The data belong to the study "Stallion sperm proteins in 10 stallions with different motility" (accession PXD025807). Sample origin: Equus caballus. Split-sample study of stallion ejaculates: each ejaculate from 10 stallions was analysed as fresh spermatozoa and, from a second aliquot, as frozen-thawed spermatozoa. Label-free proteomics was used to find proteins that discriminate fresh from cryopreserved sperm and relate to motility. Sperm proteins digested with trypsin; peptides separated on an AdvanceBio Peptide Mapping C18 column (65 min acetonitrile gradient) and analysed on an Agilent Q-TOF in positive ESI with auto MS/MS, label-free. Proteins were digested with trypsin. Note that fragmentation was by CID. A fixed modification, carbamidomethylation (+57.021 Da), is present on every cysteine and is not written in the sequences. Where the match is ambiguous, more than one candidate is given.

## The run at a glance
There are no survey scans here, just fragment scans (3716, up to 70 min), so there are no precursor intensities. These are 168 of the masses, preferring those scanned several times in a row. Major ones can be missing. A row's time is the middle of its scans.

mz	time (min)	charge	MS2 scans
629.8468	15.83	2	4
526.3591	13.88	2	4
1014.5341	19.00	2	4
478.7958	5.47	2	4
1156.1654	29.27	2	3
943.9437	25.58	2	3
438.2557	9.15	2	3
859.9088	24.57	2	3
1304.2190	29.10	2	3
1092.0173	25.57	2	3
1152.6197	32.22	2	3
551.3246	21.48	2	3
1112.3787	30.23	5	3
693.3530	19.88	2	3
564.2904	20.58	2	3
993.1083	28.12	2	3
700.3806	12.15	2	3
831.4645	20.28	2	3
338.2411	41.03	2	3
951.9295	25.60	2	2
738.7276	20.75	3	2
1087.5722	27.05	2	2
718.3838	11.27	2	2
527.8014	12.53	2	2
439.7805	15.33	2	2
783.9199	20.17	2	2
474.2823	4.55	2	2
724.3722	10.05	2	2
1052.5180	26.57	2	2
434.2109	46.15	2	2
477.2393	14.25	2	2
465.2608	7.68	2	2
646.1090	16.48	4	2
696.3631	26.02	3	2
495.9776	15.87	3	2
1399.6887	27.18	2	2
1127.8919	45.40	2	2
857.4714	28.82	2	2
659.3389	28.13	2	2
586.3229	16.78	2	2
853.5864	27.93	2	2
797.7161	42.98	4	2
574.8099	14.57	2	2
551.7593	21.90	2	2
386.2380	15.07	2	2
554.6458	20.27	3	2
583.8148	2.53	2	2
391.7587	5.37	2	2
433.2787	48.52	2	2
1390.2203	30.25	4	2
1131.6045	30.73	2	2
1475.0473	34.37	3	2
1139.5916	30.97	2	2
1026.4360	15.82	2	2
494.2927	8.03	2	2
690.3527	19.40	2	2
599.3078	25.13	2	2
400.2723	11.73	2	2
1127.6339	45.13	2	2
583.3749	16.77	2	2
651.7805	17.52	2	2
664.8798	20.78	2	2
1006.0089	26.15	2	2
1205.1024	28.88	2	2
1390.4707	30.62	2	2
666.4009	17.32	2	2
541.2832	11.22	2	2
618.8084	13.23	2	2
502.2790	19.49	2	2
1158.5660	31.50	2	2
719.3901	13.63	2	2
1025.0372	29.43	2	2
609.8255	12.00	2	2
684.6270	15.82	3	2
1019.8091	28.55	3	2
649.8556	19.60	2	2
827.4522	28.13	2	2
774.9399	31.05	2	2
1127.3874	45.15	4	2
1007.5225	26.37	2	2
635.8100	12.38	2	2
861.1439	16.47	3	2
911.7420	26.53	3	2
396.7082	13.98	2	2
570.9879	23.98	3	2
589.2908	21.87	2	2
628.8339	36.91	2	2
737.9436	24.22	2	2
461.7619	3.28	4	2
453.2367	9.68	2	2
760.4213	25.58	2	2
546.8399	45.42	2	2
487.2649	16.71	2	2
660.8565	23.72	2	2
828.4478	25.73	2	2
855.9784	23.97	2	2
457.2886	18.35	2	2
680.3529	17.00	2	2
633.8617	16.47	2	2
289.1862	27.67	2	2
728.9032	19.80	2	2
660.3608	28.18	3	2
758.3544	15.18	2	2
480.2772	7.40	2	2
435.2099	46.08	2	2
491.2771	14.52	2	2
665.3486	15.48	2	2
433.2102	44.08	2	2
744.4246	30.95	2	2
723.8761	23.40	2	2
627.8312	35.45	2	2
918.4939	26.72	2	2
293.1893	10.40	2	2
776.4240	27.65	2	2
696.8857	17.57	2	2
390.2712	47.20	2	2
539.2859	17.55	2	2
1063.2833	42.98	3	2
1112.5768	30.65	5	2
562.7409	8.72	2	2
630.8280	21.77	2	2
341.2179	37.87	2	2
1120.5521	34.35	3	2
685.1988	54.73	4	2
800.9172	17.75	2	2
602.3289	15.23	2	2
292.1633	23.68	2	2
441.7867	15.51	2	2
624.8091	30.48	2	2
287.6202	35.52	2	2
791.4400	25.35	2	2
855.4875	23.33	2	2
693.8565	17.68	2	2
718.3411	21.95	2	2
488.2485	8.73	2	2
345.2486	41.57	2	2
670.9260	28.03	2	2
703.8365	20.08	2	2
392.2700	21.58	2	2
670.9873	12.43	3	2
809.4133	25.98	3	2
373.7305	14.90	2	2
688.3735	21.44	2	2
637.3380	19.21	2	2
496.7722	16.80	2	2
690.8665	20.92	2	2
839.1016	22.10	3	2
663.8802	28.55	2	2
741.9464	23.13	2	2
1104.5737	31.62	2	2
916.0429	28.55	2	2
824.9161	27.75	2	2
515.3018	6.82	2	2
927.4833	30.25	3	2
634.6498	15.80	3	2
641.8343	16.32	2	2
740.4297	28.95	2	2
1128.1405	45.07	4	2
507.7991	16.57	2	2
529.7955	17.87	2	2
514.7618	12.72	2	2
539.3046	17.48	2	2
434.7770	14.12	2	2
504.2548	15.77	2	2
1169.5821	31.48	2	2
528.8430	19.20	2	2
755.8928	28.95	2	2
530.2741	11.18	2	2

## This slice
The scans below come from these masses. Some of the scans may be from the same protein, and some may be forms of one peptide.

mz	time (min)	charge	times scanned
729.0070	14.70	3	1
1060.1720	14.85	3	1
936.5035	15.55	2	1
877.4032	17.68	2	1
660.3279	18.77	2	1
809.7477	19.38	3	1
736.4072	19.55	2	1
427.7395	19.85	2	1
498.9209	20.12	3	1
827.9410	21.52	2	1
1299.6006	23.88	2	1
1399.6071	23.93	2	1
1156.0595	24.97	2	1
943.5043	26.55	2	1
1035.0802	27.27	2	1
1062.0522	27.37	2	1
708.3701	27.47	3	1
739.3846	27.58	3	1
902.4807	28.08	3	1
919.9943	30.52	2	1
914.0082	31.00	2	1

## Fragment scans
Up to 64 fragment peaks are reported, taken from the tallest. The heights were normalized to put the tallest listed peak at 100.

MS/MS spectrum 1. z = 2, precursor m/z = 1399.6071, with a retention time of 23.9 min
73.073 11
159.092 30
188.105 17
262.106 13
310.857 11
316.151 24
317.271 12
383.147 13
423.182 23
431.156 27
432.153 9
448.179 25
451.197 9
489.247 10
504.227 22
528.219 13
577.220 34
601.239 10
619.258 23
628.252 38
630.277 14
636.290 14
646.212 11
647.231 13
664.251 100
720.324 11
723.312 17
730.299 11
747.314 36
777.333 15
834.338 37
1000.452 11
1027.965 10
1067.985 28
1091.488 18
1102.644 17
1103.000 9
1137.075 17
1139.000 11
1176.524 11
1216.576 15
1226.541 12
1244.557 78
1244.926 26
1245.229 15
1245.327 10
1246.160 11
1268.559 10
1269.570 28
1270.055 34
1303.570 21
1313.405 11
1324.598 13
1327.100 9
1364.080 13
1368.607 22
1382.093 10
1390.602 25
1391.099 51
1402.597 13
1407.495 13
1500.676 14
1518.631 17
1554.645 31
Candidate sequences:
#1 DSTSLDQSPAEIPAHEEDVLSEWNE - good, 90%
Protein: Sperm acrosome associated 1 (SPACA1, A0A9L0SUM9)
Annotated peaks: [(159.092, "W immonium"), (262.106, "y2"), (431.156, "y3-NH3"), (448.179, "y3"), (504.227, "b5"), (577.220, "y4"), (601.239, "b6-H2O"), (619.258, "b6"), (647.231, "y5-NH3"), (664.251, "y5"), (747.314, "b7"), (777.333, "y6"), (834.338, "b8"), (1067.985, "b20++"), (1103.000, "b21-NH3++"), (1139.000, "y20-H2O++"), (1226.541, "b12-H2O"), (1244.557, "b12"), (1324.598, "b13-NH3"), (1390.602, "precursor-H2O++"), (1391.099, "precursor-NH3++"), (1554.645, "y13")]

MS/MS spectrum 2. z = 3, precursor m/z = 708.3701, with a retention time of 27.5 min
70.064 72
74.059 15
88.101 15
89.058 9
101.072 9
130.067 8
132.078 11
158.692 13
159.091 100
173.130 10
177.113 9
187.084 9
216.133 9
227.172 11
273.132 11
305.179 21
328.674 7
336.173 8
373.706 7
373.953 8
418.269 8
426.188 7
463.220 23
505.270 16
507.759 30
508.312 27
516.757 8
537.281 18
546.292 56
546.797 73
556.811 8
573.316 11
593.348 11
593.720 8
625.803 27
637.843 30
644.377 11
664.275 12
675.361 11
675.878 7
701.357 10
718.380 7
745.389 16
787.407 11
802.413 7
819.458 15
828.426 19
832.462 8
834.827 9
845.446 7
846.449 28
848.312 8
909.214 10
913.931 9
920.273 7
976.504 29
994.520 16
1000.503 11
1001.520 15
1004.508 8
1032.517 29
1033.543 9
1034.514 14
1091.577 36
Candidate sequences:
#1 RPGVYTATWPYLNWIASK - firm, 99%
Protein: Acrosin (ACR, F6ZRT9)
Annotated peaks: [(70.064, "P immonium"), (74.059, "y1++"), (159.091, "W immonium"), (216.133, "y2-H2O"), (305.179, "y3"), (328.674, "b6-H2O++"), (418.269, "y4"), (507.759, "b9-H2O++"), (516.757, "b9++"), (537.281, "y9-H2O++"), (546.292, "y9++"), (546.797, "y9++ isotope"), (573.316, "b5"), (701.357, "y6-NH3"), (718.380, "y6"), (745.389, "b7"), (787.407, "int PYLNWI"), (828.426, "b8-H2O"), (846.449, "b8"), (976.504, "y8-H2O"), (994.520, "y8"), (1032.517, "b9"), (1091.577, "y9")]

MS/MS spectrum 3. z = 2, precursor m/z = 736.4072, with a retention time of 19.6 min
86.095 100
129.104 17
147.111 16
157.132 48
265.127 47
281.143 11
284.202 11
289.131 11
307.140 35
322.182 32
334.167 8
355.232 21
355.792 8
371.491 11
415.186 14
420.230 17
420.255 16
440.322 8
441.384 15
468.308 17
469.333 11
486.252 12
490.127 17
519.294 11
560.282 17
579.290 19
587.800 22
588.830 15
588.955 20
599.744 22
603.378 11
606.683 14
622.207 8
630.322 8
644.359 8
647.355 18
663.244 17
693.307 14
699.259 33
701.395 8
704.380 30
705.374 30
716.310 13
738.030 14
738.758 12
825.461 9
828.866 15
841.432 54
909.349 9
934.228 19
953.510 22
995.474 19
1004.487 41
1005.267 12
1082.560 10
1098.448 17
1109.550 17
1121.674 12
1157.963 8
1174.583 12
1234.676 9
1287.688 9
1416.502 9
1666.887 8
Candidate sequences:
#1 ALIGLYHGQVLCK - firm, 99%
Protein: Trifunctional enzyme subunit alpha, mitochondrial (HADHA, F6TVY8)
Annotated peaks: [(86.095, "L/I immonium"), (147.111, "y1"), (157.132, "a2"), (289.131, "y2-H2O"), (307.140, "y2"), (355.232, "b4"), (420.230, "y3"), (519.294, "y4"), (579.290, "y10-NH3++"), (587.800, "y10++"), (630.322, "y5-NH3"), (644.359, "y11++"), (647.355, "y5"), (704.380, "y6"), (825.461, "b8"), (841.432, "y7"), (953.510, "b9"), (1004.487, "y8"), (1174.583, "y10"), (1287.688, "y11")]

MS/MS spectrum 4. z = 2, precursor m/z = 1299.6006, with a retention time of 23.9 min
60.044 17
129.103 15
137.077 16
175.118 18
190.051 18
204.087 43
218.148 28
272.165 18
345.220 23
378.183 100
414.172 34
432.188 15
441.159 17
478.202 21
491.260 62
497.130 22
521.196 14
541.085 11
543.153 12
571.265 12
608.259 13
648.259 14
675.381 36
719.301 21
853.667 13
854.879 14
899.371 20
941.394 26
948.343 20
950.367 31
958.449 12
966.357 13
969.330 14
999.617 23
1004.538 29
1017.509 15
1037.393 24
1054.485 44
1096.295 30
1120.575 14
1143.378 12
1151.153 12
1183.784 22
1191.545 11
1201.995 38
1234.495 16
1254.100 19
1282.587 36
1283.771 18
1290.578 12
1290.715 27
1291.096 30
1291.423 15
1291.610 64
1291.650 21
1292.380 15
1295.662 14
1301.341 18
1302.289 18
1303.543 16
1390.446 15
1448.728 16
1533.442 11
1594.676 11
Candidate sequences:
#1 NHCHVACSALLTDDLTDAIICAK - good, 90%
Protein: Lysozyme D1 (LOC100055156, F7DXW1)
Annotated peaks: [(60.044, "S immonium"), (129.103, "y1-H2O"), (218.148, "y2"), (378.183, "y3"), (432.188, "int CSAL"), (491.260, "y4"), (648.259, "b5"), (675.381, "y6"), (719.301, "b6"), (948.343, "b8-H2O"), (966.357, "b8"), (1004.538, "y9"), (1037.393, "b9"), (1054.485, "b19++"), (1290.578, "precursor-H2O++"), (1291.096, "precursor-NH3++"), (1448.728, "y13"), (1594.676, "b14")]

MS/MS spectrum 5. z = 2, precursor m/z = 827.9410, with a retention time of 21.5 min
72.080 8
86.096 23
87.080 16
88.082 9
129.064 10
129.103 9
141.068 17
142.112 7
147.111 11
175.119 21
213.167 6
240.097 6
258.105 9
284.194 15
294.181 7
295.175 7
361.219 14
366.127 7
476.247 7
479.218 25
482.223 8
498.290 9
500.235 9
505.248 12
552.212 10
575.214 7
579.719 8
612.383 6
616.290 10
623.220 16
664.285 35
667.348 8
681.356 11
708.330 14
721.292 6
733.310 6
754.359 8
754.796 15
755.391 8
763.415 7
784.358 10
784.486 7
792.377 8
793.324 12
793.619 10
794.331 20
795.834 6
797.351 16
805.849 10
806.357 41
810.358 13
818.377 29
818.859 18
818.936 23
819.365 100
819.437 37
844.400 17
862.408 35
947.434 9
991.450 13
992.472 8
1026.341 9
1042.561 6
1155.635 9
Candidate sequences:
#1 EQLELHQELQLFK - firm, 99%
Protein: Coiled-coil domain containing 136 (CCDC136, F6QKD5)
Annotated peaks: [(86.096, "L/I immonium"), (129.103, "y1-H2O"), (147.111, "y1"), (240.097, "b2-H2O"), (258.105, "b2"), (294.181, "y2"), (482.223, "b4-H2O"), (500.235, "b4"), (616.290, "b10-NH3++"), (681.356, "b11++"), (763.415, "y12++"), (818.936, "precursor-H2O++"), (819.437, "precursor-NH3++"), (1042.561, "y8"), (1155.635, "y9")]

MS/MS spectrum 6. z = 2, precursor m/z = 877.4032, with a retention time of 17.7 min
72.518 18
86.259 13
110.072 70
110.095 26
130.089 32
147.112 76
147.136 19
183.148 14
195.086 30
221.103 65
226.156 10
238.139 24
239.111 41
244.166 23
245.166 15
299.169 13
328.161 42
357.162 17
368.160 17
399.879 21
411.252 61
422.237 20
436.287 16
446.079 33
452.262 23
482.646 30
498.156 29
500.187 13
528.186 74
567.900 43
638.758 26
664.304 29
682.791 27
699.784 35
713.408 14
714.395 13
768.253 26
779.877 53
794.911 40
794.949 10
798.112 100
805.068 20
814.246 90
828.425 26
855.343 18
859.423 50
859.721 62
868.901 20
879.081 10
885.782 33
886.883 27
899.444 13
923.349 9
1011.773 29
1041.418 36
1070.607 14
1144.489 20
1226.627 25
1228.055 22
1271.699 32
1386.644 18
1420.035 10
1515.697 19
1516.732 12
Candidate sequences:
#1 THECPMVADPCVLPK - firm, 99%
Protein: Sperm acrosome developmental regulator (TSC22D4, A0A3Q2GUM4)
Annotated peaks: [(110.072, "H immonium"), (130.089, "y1-NH3"), (147.112, "y1"), (221.103, "b2-H2O"), (226.156, "y2-H2O"), (239.111, "b2"), (244.166, "y2"), (368.160, "b3"), (528.186, "b4"), (713.408, "y6"), (828.425, "y7"), (855.343, "b7"), (868.901, "precursor-NH3++"), (1041.418, "b9"), (1226.627, "y11"), (1386.644, "y12"), (1515.697, "y13")]

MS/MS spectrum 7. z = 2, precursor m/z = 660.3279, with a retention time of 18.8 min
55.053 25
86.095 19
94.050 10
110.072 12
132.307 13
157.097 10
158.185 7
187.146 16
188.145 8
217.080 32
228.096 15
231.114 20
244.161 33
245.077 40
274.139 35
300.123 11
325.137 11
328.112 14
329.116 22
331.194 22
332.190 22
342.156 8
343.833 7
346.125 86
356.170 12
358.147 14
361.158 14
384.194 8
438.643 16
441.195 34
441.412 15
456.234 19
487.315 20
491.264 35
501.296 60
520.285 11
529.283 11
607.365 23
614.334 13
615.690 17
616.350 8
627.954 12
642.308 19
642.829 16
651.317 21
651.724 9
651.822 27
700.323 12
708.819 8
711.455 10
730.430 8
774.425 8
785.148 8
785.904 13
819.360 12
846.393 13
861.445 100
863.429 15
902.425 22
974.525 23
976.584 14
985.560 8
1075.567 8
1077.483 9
Candidate sequences:
#1 DETLSCIGLSPK - firm, 99%
Protein: LRRC37A/B like protein 1 C-terminal domain-containing protein (LOC100063851, A0A9L0T5T2)
Annotated peaks: [(86.095, "L/I immonium"), (217.080, "a2"), (244.161, "y2"), (245.077, "b2"), (328.112, "b3-H2O"), (331.194, "y3"), (346.125, "b3"), (441.195, "b4-H2O"), (501.296, "y5"), (529.283, "y10-H2O++"), (651.317, "precursor-H2O++"), (651.822, "precursor-NH3++"), (774.425, "y7"), (819.360, "b7"), (861.445, "y8"), (974.525, "y9"), (1075.567, "y10")]

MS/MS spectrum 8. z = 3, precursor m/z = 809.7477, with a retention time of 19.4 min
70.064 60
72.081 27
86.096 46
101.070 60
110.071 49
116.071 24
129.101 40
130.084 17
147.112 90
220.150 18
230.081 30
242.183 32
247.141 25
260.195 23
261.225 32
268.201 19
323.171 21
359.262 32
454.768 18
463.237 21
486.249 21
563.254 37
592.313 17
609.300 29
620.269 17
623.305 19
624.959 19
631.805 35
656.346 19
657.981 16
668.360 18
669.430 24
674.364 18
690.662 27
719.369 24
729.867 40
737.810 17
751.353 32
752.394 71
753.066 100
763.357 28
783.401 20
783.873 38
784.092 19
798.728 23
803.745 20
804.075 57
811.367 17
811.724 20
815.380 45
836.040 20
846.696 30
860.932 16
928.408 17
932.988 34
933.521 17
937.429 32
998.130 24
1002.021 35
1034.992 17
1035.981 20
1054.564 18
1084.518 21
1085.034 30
Candidate sequences:
#1 GDGPVHGVIHFEQQQEGGPVVLK - firm, 99%
Protein: Superoxide dismutase [Cu-Zn] (SOD1, P00443)
Annotated peaks: [(70.064, "P immonium"), (72.081, "V immonium"), (86.096, "L/I immonium"), (101.070, "Q immonium"), (110.071, "H immonium"), (129.101, "y1-H2O"), (130.084, "y1-NH3"), (147.112, "y1"), (230.081, "b3"), (242.183, "y2-H2O"), (260.195, "y2"), (359.262, "y3"), (454.768, "y9-H2O++"), (563.254, "b6"), (620.269, "b7"), (623.305, "b12++"), (656.346, "y12++"), (669.430, "y7"), (729.867, "y13++"), (751.353, "b14++"), (752.394, "y21+++"), (803.745, "precursor-H2O+++"), (804.075, "precursor-NH3+++"), (815.380, "b15++"), (928.408, "b18-NH3++"), (932.988, "y17++"), (1034.992, "b20++"), (1054.564, "y10"), (1084.518, "b21++")]

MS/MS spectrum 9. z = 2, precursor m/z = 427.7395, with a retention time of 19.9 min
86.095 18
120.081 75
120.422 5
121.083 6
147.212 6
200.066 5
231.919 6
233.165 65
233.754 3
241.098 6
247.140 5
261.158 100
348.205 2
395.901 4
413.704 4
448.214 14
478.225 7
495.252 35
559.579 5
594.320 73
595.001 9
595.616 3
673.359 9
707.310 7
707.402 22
Candidate sequences: unassigned

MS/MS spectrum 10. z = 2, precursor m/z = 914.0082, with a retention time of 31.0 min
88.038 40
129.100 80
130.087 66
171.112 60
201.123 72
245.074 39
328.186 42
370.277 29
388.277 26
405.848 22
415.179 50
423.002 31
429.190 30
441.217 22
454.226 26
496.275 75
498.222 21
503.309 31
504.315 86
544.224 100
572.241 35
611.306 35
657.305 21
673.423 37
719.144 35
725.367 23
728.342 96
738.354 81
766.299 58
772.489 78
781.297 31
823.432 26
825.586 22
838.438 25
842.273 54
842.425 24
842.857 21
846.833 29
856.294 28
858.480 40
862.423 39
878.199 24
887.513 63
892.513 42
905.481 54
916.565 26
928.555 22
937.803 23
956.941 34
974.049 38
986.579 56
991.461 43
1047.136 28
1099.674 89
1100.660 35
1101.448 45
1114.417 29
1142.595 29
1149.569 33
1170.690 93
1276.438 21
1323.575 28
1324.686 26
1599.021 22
Candidate sequences:
#1 DLADELALVDVAVDKLK - firm, 99%
Protein: L-lactate dehydrogenase (LDHC, A0A5F5PIH4)
Annotated peaks: [(88.038, "a1"), (130.087, "y1-NH3"), (201.123, "a2"), (328.186, "int LVD"), (370.277, "y3-H2O"), (415.179, "b4"), (503.309, "y4"), (544.224, "b5"), (657.305, "b6"), (673.423, "y6"), (728.342, "b7"), (772.489, "y7"), (887.513, "y8"), (905.481, "precursor-NH3++"), (986.579, "y9"), (1099.674, "y10"), (1170.690, "y11"), (1324.686, "b13")]

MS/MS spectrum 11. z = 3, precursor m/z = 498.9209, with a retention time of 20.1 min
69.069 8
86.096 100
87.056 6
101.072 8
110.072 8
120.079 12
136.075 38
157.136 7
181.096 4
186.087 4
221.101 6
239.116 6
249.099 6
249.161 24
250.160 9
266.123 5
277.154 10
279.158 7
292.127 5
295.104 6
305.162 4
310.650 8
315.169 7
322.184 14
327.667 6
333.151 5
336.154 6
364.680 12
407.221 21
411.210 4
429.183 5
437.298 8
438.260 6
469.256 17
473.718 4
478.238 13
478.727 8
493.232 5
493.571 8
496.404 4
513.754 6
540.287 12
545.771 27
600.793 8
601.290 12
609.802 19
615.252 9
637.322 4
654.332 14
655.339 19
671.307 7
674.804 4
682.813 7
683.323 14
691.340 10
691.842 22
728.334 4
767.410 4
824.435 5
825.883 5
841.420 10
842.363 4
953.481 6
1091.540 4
Candidate sequences:
#1 IYQHEGINAFFR - firm, 99%
Protein: ADP/ATP translocase (SLC25A31, F7DPW3)
Annotated peaks: [(86.096, "L/I immonium"), (87.056, "N immonium"), (101.072, "Q immonium"), (110.072, "H immonium"), (120.079, "F immonium"), (136.075, "Y immonium"), (186.087, "int NA"), (249.161, "a2"), (266.123, "int QH"), (277.154, "b2"), (292.127, "int YQ"), (305.162, "y2-NH3"), (322.184, "y2"), (327.667, "y5++"), (429.183, "int YQH"), (469.256, "y3"), (478.238, "b8++"), (513.754, "b9++"), (540.287, "y4"), (545.771, "y9++"), (600.793, "y10-H2O++"), (601.290, "y10-NH3++"), (609.802, "y10++"), (654.332, "y5"), (671.307, "b5"), (682.813, "y11-NH3++"), (691.340, "y11++"), (728.334, "b6"), (767.410, "y6"), (824.435, "y7"), (841.420, "b7"), (953.481, "y8")]

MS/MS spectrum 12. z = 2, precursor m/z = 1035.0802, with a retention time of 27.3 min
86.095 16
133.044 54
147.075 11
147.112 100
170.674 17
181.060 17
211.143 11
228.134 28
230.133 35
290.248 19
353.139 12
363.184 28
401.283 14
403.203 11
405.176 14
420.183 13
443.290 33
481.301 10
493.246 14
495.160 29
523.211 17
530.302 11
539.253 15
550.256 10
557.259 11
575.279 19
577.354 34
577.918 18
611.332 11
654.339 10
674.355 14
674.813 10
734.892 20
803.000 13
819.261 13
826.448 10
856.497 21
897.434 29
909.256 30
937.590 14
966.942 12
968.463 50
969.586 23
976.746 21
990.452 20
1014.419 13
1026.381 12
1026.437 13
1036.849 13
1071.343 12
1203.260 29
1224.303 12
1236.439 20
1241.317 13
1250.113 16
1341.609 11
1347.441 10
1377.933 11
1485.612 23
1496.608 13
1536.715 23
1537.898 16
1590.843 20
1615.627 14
Candidate sequences:
#1 TAMVTAVQLGQINLVFVHK - good, 90%
Protein: Nucleoporin 210 like (NUP210L, A0A9L0S239)
Annotated peaks: [(86.095, "L/I immonium"), (147.112, "y1"), (403.203, "b4"), (530.302, "y4"), (575.279, "b6"), (674.355, "b7"), (856.497, "y7"), (969.586, "y8")]

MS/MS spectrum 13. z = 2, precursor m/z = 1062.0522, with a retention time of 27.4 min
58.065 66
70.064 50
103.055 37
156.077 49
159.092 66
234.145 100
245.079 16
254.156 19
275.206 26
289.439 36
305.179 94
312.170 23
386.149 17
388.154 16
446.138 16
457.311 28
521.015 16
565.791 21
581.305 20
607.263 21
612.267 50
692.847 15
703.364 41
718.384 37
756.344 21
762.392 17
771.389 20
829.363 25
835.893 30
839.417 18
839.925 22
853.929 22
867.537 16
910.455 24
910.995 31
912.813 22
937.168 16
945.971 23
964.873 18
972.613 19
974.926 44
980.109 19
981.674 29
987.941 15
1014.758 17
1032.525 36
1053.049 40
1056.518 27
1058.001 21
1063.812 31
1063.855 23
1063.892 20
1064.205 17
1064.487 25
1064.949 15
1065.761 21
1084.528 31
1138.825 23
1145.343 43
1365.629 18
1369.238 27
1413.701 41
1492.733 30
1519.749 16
The same neutral mass as scan 2, in a different charge state and at about the same time. The peaks in common include that scan's b9, y3 and y6.
Candidate sequences:
#1 RPGVYTATWPYLNWIASK - good, 90%
Protein: Acrosin (ACR, F6ZRT9)
Annotated peaks: [(70.064, "P immonium"), (159.092, "W immonium"), (234.145, "y2"), (254.156, "b2"), (305.179, "y3"), (703.364, "b12++"), (718.384, "y6"), (1032.525, "b9"), (1053.049, "precursor-H2O++"), (1519.749, "b13")]

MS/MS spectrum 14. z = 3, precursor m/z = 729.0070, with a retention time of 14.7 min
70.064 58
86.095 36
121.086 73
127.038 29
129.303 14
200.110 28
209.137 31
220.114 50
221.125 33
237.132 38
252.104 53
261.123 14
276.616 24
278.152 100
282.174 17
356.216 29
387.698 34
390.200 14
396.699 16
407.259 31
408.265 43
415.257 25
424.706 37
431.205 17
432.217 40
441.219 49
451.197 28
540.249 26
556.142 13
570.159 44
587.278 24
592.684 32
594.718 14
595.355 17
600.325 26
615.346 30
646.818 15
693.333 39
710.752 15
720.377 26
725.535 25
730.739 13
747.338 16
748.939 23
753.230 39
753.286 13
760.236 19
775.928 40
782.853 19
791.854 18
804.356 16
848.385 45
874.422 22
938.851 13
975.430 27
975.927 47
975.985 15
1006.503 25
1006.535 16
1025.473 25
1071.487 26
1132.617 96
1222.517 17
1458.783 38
Candidate sequences:
#1 HVGDLGNVTADENGKADVDMK - good, 90%
Protein: Superoxide dismutase [Cu-Zn] (SOD1, P00443)
Annotated peaks: [(86.095, "L/I immonium"), (209.137, "a2"), (237.132, "b2"), (261.123, "y2-NH3"), (278.152, "y2"), (387.698, "b8-H2O++"), (396.699, "b8++"), (432.217, "y8++"), (540.249, "b11++"), (693.333, "b7")]

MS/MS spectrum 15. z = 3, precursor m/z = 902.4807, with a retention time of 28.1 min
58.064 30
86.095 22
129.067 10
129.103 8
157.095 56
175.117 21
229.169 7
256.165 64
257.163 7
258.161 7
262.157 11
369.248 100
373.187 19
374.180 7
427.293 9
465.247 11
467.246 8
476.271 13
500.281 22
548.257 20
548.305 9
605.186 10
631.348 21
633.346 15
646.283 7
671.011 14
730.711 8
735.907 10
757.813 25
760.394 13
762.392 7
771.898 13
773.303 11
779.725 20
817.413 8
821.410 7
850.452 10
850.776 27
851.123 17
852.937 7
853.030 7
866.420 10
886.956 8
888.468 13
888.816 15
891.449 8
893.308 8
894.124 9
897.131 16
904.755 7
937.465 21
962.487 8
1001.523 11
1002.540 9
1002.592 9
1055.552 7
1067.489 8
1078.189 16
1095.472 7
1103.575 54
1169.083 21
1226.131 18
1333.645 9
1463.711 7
Candidate sequences: not identified

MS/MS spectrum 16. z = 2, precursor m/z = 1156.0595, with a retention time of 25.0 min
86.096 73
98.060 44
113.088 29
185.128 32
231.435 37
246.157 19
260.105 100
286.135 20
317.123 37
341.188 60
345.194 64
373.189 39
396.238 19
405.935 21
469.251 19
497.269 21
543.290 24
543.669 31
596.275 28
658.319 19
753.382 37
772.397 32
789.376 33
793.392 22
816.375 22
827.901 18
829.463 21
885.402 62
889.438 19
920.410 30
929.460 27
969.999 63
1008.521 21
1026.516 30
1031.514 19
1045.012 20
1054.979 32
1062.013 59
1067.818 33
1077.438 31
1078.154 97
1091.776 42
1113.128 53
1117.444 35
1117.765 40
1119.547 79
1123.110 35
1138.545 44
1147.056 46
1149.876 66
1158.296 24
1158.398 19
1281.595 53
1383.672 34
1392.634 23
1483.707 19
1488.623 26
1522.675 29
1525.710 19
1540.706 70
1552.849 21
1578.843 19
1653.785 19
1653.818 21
Candidate sequences:
#1 GMAIGIDLGTTYSCVGVFQHGK - firm, 99%
Protein: Heat shock 70 kDa protein 1-like (HSPA1L, F7D7T6)
Annotated peaks: [(86.096, "L/I immonium"), (260.105, "b3"), (286.135, "int GID"), (341.188, "y3"), (345.194, "a4"), (373.189, "b4"), (469.251, "y4"), (543.290, "b6"), (658.319, "b7"), (753.382, "b8-H2O"), (772.397, "y7"), (929.460, "b10"), (1026.516, "y19++"), (1031.514, "y9"), (1062.013, "y20++"), (1147.056, "precursor-H2O++"), (1281.595, "y11"), (1483.707, "y13"), (1522.675, "y14-H2O"), (1540.706, "y14"), (1653.818, "y15")]

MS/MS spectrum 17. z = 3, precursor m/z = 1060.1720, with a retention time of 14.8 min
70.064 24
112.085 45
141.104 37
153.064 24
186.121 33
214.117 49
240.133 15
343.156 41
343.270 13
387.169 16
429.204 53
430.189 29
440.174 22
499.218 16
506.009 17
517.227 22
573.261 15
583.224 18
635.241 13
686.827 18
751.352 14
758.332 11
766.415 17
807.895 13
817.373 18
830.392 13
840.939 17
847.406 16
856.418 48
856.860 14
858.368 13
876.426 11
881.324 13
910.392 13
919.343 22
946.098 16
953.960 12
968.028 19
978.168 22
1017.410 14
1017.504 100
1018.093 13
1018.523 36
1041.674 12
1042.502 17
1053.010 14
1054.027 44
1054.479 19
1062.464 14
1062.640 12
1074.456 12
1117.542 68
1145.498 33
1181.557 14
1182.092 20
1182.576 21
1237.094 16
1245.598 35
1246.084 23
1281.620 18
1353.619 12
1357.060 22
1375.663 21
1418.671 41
Candidate sequences:
#1 NVESSTAQQEAPPQPLERPEEAETSPTQK - firm, 99%
Protein: LRRC37A/B like protein 1 C-terminal domain-containing protein (LOC100063851, A0A9L0T5T2)
Annotated peaks: [(70.064, "P immonium"), (112.085, "R-NH3 immonium"), (186.121, "a2"), (214.117, "b2"), (343.156, "b3"), (429.204, "int TAQQ"), (430.189, "b4"), (499.218, "b5-H2O"), (517.227, "b5"), (686.827, "y12++"), (751.352, "y13++"), (807.895, "y14++"), (817.373, "b8"), (847.406, "y15-H2O++"), (856.418, "y15++"), (1017.504, "y18++"), (1053.010, "y19++"), (1054.479, "precursor-NH3+++"), (1074.456, "b10"), (1117.542, "y20++"), (1145.498, "b11"), (1181.557, "y21++"), (1237.094, "y22-NH3++"), (1245.598, "y22++"), (1353.619, "b25++"), (1418.671, "y26++")]

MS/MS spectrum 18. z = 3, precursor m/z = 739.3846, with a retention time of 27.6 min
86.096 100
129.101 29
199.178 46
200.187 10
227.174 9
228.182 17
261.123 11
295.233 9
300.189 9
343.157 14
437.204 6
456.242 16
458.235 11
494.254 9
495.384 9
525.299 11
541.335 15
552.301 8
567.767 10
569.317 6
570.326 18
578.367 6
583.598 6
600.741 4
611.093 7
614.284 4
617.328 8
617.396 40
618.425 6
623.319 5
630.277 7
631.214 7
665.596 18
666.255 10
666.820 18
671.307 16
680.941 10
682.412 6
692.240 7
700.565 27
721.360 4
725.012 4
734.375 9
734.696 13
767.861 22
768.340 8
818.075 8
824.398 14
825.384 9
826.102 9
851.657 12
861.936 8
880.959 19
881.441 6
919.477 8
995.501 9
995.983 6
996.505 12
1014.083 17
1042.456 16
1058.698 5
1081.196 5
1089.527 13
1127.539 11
Candidate sequences:
#1 ILDNLISDLSCHVIEPSYK - good, 90%
Protein: Zona pellucida binding protein 2 (ZPBP2, A0A9L0SAS8)
Annotated peaks: [(86.096, "L/I immonium"), (129.101, "y1-H2O"), (199.178, "a2"), (227.174, "b2"), (343.157, "int LDN"), (456.242, "b4"), (494.254, "y4"), (552.301, "b5-NH3"), (682.412, "b6"), (767.861, "y13++"), (824.398, "y14++"), (861.936, "b15++")]

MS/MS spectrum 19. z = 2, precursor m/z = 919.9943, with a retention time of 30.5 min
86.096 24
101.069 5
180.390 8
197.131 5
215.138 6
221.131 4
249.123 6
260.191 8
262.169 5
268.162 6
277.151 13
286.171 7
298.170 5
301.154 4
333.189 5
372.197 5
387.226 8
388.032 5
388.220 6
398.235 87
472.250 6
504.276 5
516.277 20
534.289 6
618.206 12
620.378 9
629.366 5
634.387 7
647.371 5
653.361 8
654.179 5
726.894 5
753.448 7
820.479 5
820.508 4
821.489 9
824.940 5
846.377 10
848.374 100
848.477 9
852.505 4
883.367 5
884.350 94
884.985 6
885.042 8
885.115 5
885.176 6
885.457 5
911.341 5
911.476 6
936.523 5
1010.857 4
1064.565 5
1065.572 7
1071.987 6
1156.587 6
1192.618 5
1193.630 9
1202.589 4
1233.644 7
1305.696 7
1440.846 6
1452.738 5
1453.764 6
Candidate sequences:
#1 ATITFIQEDSVLNFLK - good, 90%
Protein: Tetratricopeptide repeat domain 39D (TTC39D, F6WXM7)
Annotated peaks: [(86.096, "L/I immonium"), (101.069, "Q immonium"), (260.191, "y2"), (268.162, "b3-H2O"), (286.171, "b3"), (387.226, "b4"), (504.276, "y4-NH3"), (516.277, "b5-H2O"), (534.289, "b5"), (629.366, "b6-H2O"), (634.387, "y5"), (647.371, "b6"), (653.361, "y11++"), (726.894, "y12++"), (820.479, "y7"), (824.940, "y14-H2O++"), (911.476, "precursor-NH3++"), (1064.565, "y9"), (1192.618, "y10"), (1305.696, "y11"), (1452.738, "y12")]

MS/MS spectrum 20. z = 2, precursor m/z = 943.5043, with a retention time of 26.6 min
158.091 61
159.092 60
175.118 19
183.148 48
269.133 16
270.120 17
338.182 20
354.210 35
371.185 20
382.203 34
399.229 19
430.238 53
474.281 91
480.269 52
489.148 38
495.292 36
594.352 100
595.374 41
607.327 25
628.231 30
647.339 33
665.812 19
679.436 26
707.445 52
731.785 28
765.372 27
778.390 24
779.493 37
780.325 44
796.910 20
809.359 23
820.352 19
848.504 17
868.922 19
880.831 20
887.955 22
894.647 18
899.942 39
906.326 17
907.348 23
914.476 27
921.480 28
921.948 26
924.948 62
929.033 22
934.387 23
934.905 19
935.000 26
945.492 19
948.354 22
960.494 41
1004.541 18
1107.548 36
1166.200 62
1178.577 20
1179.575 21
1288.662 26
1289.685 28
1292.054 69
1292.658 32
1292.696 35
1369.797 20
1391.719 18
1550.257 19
Candidate sequences: unidentified

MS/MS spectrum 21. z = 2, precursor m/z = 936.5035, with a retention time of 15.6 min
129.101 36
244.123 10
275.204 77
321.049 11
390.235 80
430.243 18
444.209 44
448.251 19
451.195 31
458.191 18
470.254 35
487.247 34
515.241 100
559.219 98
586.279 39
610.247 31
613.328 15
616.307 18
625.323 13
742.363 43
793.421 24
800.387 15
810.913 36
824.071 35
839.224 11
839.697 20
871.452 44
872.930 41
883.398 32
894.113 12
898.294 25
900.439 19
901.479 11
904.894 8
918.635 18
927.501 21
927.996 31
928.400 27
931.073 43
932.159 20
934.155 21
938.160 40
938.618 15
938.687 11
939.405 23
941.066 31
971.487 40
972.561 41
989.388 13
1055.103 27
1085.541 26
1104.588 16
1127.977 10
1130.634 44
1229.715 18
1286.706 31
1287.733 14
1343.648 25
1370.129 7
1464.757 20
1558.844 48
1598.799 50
Candidate sequences:
#1 KDAEAAGVGTPLSTAIDKK - good, 90%
Protein: Cylicin N-terminal domain-containing protein (LOC100062681, A0A3Q2IFN4)
Annotated peaks: [(129.101, "y1-H2O"), (244.123, "b2"), (275.204, "y2"), (390.235, "y3"), (444.209, "b4"), (470.254, "int PLSTA"), (487.247, "a5"), (515.241, "b5"), (586.279, "b6"), (742.363, "b8"), (883.398, "b10-NH3"), (900.439, "b10"), (927.501, "precursor-H2O++"), (927.996, "precursor-NH3++"), (972.561, "y9"), (1130.634, "y11"), (1229.715, "y12"), (1286.706, "y13"), (1464.757, "b16-H2O")]

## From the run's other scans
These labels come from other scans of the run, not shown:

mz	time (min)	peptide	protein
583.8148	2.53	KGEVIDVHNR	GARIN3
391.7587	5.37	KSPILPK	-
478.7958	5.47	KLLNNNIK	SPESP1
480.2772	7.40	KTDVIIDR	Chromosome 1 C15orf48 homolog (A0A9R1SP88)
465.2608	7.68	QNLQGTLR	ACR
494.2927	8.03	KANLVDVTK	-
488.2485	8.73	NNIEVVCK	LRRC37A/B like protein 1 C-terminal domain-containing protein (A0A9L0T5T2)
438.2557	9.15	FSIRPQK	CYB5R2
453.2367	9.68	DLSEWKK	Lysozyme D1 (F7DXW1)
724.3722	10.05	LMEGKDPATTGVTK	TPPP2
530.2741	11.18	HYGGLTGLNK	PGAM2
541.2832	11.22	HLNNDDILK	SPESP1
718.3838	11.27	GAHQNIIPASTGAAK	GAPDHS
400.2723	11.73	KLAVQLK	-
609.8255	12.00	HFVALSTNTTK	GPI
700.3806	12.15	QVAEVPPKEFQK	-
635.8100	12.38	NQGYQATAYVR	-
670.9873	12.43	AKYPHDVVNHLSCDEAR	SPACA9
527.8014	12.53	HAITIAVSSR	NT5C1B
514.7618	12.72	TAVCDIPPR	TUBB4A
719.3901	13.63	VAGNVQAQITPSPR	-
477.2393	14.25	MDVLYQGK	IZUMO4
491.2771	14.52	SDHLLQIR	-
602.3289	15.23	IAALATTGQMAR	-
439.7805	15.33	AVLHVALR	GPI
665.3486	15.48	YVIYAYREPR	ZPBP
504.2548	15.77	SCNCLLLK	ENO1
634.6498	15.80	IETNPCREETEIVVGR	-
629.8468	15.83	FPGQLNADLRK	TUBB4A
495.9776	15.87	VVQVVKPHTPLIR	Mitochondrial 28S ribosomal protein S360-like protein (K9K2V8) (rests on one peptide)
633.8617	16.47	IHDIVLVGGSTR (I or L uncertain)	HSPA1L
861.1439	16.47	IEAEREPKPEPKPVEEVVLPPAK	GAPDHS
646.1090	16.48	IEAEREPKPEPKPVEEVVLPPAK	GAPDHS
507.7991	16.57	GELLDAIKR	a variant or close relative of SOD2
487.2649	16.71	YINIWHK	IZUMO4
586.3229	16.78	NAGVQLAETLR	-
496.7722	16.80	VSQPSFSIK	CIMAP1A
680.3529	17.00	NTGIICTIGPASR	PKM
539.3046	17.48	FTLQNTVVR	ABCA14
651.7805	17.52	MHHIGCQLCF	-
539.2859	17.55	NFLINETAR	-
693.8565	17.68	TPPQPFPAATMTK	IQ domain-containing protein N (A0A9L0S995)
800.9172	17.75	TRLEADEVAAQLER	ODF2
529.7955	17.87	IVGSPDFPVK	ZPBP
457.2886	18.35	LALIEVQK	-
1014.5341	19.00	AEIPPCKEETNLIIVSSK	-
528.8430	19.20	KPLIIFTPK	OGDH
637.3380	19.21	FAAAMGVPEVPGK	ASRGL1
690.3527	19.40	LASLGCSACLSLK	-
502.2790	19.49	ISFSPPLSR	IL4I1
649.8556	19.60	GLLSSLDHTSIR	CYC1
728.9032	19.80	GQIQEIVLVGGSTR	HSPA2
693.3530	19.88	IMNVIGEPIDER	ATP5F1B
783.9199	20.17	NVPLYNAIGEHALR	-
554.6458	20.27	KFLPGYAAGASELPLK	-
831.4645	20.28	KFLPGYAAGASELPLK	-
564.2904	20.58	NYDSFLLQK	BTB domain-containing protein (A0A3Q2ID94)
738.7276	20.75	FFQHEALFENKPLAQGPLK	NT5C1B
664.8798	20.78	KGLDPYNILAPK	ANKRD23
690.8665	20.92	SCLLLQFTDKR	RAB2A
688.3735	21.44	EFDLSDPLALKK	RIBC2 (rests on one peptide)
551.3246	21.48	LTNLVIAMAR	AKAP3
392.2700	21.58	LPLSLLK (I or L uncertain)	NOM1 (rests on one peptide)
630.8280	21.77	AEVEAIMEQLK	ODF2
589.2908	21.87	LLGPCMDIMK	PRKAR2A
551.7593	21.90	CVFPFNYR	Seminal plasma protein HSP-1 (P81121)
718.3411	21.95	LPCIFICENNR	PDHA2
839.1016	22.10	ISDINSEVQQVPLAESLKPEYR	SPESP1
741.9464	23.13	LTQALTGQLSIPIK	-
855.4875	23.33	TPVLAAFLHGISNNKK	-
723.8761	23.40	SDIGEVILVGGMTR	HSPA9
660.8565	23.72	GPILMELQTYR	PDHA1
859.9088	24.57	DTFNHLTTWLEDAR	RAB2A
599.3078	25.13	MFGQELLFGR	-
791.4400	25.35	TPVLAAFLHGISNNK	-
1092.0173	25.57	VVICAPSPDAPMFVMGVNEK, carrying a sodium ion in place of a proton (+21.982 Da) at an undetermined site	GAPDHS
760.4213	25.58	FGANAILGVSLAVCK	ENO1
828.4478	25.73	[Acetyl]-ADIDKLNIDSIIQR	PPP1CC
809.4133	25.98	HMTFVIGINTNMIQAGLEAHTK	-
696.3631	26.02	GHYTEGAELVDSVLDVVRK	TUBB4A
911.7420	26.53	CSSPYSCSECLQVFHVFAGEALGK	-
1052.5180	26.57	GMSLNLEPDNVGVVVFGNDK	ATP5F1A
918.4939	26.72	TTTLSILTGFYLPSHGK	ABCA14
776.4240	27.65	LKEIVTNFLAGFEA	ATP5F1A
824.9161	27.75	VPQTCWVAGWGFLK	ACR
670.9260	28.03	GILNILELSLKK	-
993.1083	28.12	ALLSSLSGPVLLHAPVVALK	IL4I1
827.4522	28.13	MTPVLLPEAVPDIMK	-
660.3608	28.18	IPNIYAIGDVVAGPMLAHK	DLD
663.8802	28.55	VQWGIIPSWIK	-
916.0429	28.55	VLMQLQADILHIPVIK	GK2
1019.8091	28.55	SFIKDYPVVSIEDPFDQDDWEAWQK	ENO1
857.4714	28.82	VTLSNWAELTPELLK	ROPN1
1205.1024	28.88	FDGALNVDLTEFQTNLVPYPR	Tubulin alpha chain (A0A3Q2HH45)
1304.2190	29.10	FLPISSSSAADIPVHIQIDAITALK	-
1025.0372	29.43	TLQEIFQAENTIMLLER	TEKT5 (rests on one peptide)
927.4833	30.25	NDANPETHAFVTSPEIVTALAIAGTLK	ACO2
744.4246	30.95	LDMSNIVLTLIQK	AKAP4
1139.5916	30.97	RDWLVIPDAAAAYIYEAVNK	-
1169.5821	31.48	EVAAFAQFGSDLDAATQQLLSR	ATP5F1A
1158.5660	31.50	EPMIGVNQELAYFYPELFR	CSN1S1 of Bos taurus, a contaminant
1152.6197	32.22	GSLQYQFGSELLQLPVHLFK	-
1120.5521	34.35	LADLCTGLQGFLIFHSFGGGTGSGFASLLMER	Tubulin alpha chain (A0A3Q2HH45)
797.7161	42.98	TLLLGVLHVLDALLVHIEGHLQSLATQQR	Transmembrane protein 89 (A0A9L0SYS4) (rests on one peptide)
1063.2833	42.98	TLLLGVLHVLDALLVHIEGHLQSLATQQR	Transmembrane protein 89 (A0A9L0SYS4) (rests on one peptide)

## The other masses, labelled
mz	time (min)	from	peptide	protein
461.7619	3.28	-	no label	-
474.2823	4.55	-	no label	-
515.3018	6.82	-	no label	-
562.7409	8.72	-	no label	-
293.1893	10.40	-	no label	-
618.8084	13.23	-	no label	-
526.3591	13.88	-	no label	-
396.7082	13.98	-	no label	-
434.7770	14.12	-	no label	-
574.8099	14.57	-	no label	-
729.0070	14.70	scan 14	HVGDLGNVTADENGKADVDMK	SOD1
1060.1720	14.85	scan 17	NVESSTAQQEAPPQPLERPEEAETSPTQK	LRRC37A/B like protein 1 C-terminal domain-containing protein (A0A9L0T5T2)
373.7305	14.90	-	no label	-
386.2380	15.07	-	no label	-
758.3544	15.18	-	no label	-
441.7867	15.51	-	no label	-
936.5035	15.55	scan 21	KDAEAAGVGTPLSTAIDKK	Cylicin N-terminal domain-containing protein (A0A3Q2IFN4)
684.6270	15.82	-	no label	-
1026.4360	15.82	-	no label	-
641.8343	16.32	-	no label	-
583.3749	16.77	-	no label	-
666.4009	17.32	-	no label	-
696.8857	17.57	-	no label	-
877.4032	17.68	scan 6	THECPMVADPCVLPK	TSC22D4
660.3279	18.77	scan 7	DETLSCIGLSPK	LRRC37A/B like protein 1 C-terminal domain-containing protein (A0A9L0T5T2)
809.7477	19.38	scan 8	GDGPVHGVIHFEQQQEGGPVVLK	SOD1
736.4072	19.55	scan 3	ALIGLYHGQVLCK	HADHA
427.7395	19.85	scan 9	no label	-
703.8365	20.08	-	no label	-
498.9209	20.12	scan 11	IYQHEGINAFFR	SLC25A31
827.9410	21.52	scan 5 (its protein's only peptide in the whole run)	EQLELHQELQLFK	CCDC136 (rests on one peptide)
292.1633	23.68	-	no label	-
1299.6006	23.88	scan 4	NHCHVACSALLTDDLTDAIICAK	Lysozyme D1 (F7DXW1)
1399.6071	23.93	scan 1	DSTSLDQSPAEIPAHEEDVLSEWNE	SPACA1
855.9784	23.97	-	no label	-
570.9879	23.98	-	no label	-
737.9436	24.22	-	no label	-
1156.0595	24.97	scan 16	GMAIGIDLGTTYSCVGVFQHGK	HSPA1L
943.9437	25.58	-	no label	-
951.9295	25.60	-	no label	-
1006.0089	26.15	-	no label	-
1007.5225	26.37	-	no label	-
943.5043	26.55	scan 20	no label	-
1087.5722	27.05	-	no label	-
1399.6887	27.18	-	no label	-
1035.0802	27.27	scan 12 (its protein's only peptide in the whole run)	TAMVTAVQLGQINLVFVHK	NUP210L (rests on one peptide)
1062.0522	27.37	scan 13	RPGVYTATWPYLNWIASK	ACR
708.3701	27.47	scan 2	RPGVYTATWPYLNWIASK	ACR
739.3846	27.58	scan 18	ILDNLISDLSCHVIEPSYK	ZPBP2
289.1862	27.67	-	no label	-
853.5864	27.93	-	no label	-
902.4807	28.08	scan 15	no label	-
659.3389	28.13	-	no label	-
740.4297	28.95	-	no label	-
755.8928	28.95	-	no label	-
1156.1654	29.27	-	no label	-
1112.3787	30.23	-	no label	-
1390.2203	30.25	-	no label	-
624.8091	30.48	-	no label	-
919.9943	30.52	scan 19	ATITFIQEDSVLNFLK	TTC39D
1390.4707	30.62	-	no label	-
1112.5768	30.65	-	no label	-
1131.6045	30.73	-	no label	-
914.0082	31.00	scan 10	DLADELALVDVAVDKLK	LDHC
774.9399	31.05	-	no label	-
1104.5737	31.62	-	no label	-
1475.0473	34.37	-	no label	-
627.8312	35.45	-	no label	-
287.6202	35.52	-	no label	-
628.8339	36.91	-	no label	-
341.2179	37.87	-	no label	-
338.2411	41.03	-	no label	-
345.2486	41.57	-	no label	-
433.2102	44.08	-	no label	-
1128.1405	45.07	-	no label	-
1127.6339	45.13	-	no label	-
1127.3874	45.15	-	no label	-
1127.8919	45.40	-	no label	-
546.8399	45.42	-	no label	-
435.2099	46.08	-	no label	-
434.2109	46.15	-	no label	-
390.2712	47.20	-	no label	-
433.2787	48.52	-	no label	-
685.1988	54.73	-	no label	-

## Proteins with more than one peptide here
- Scans 7 and 17: 2 peptides of LRRC37A/B like protein 1 C-terminal domain-containing protein (LOC100063851, A0A9L0T5T2). These scans cover residues 617-645 and 1090-1101 of its 2060 residues.
- Scans 8 and 14: 2 peptides of Superoxide dismutase [Cu-Zn] (SOD1, P00443). These scans cover residues 11-33 and 81-101 of its 154 residues.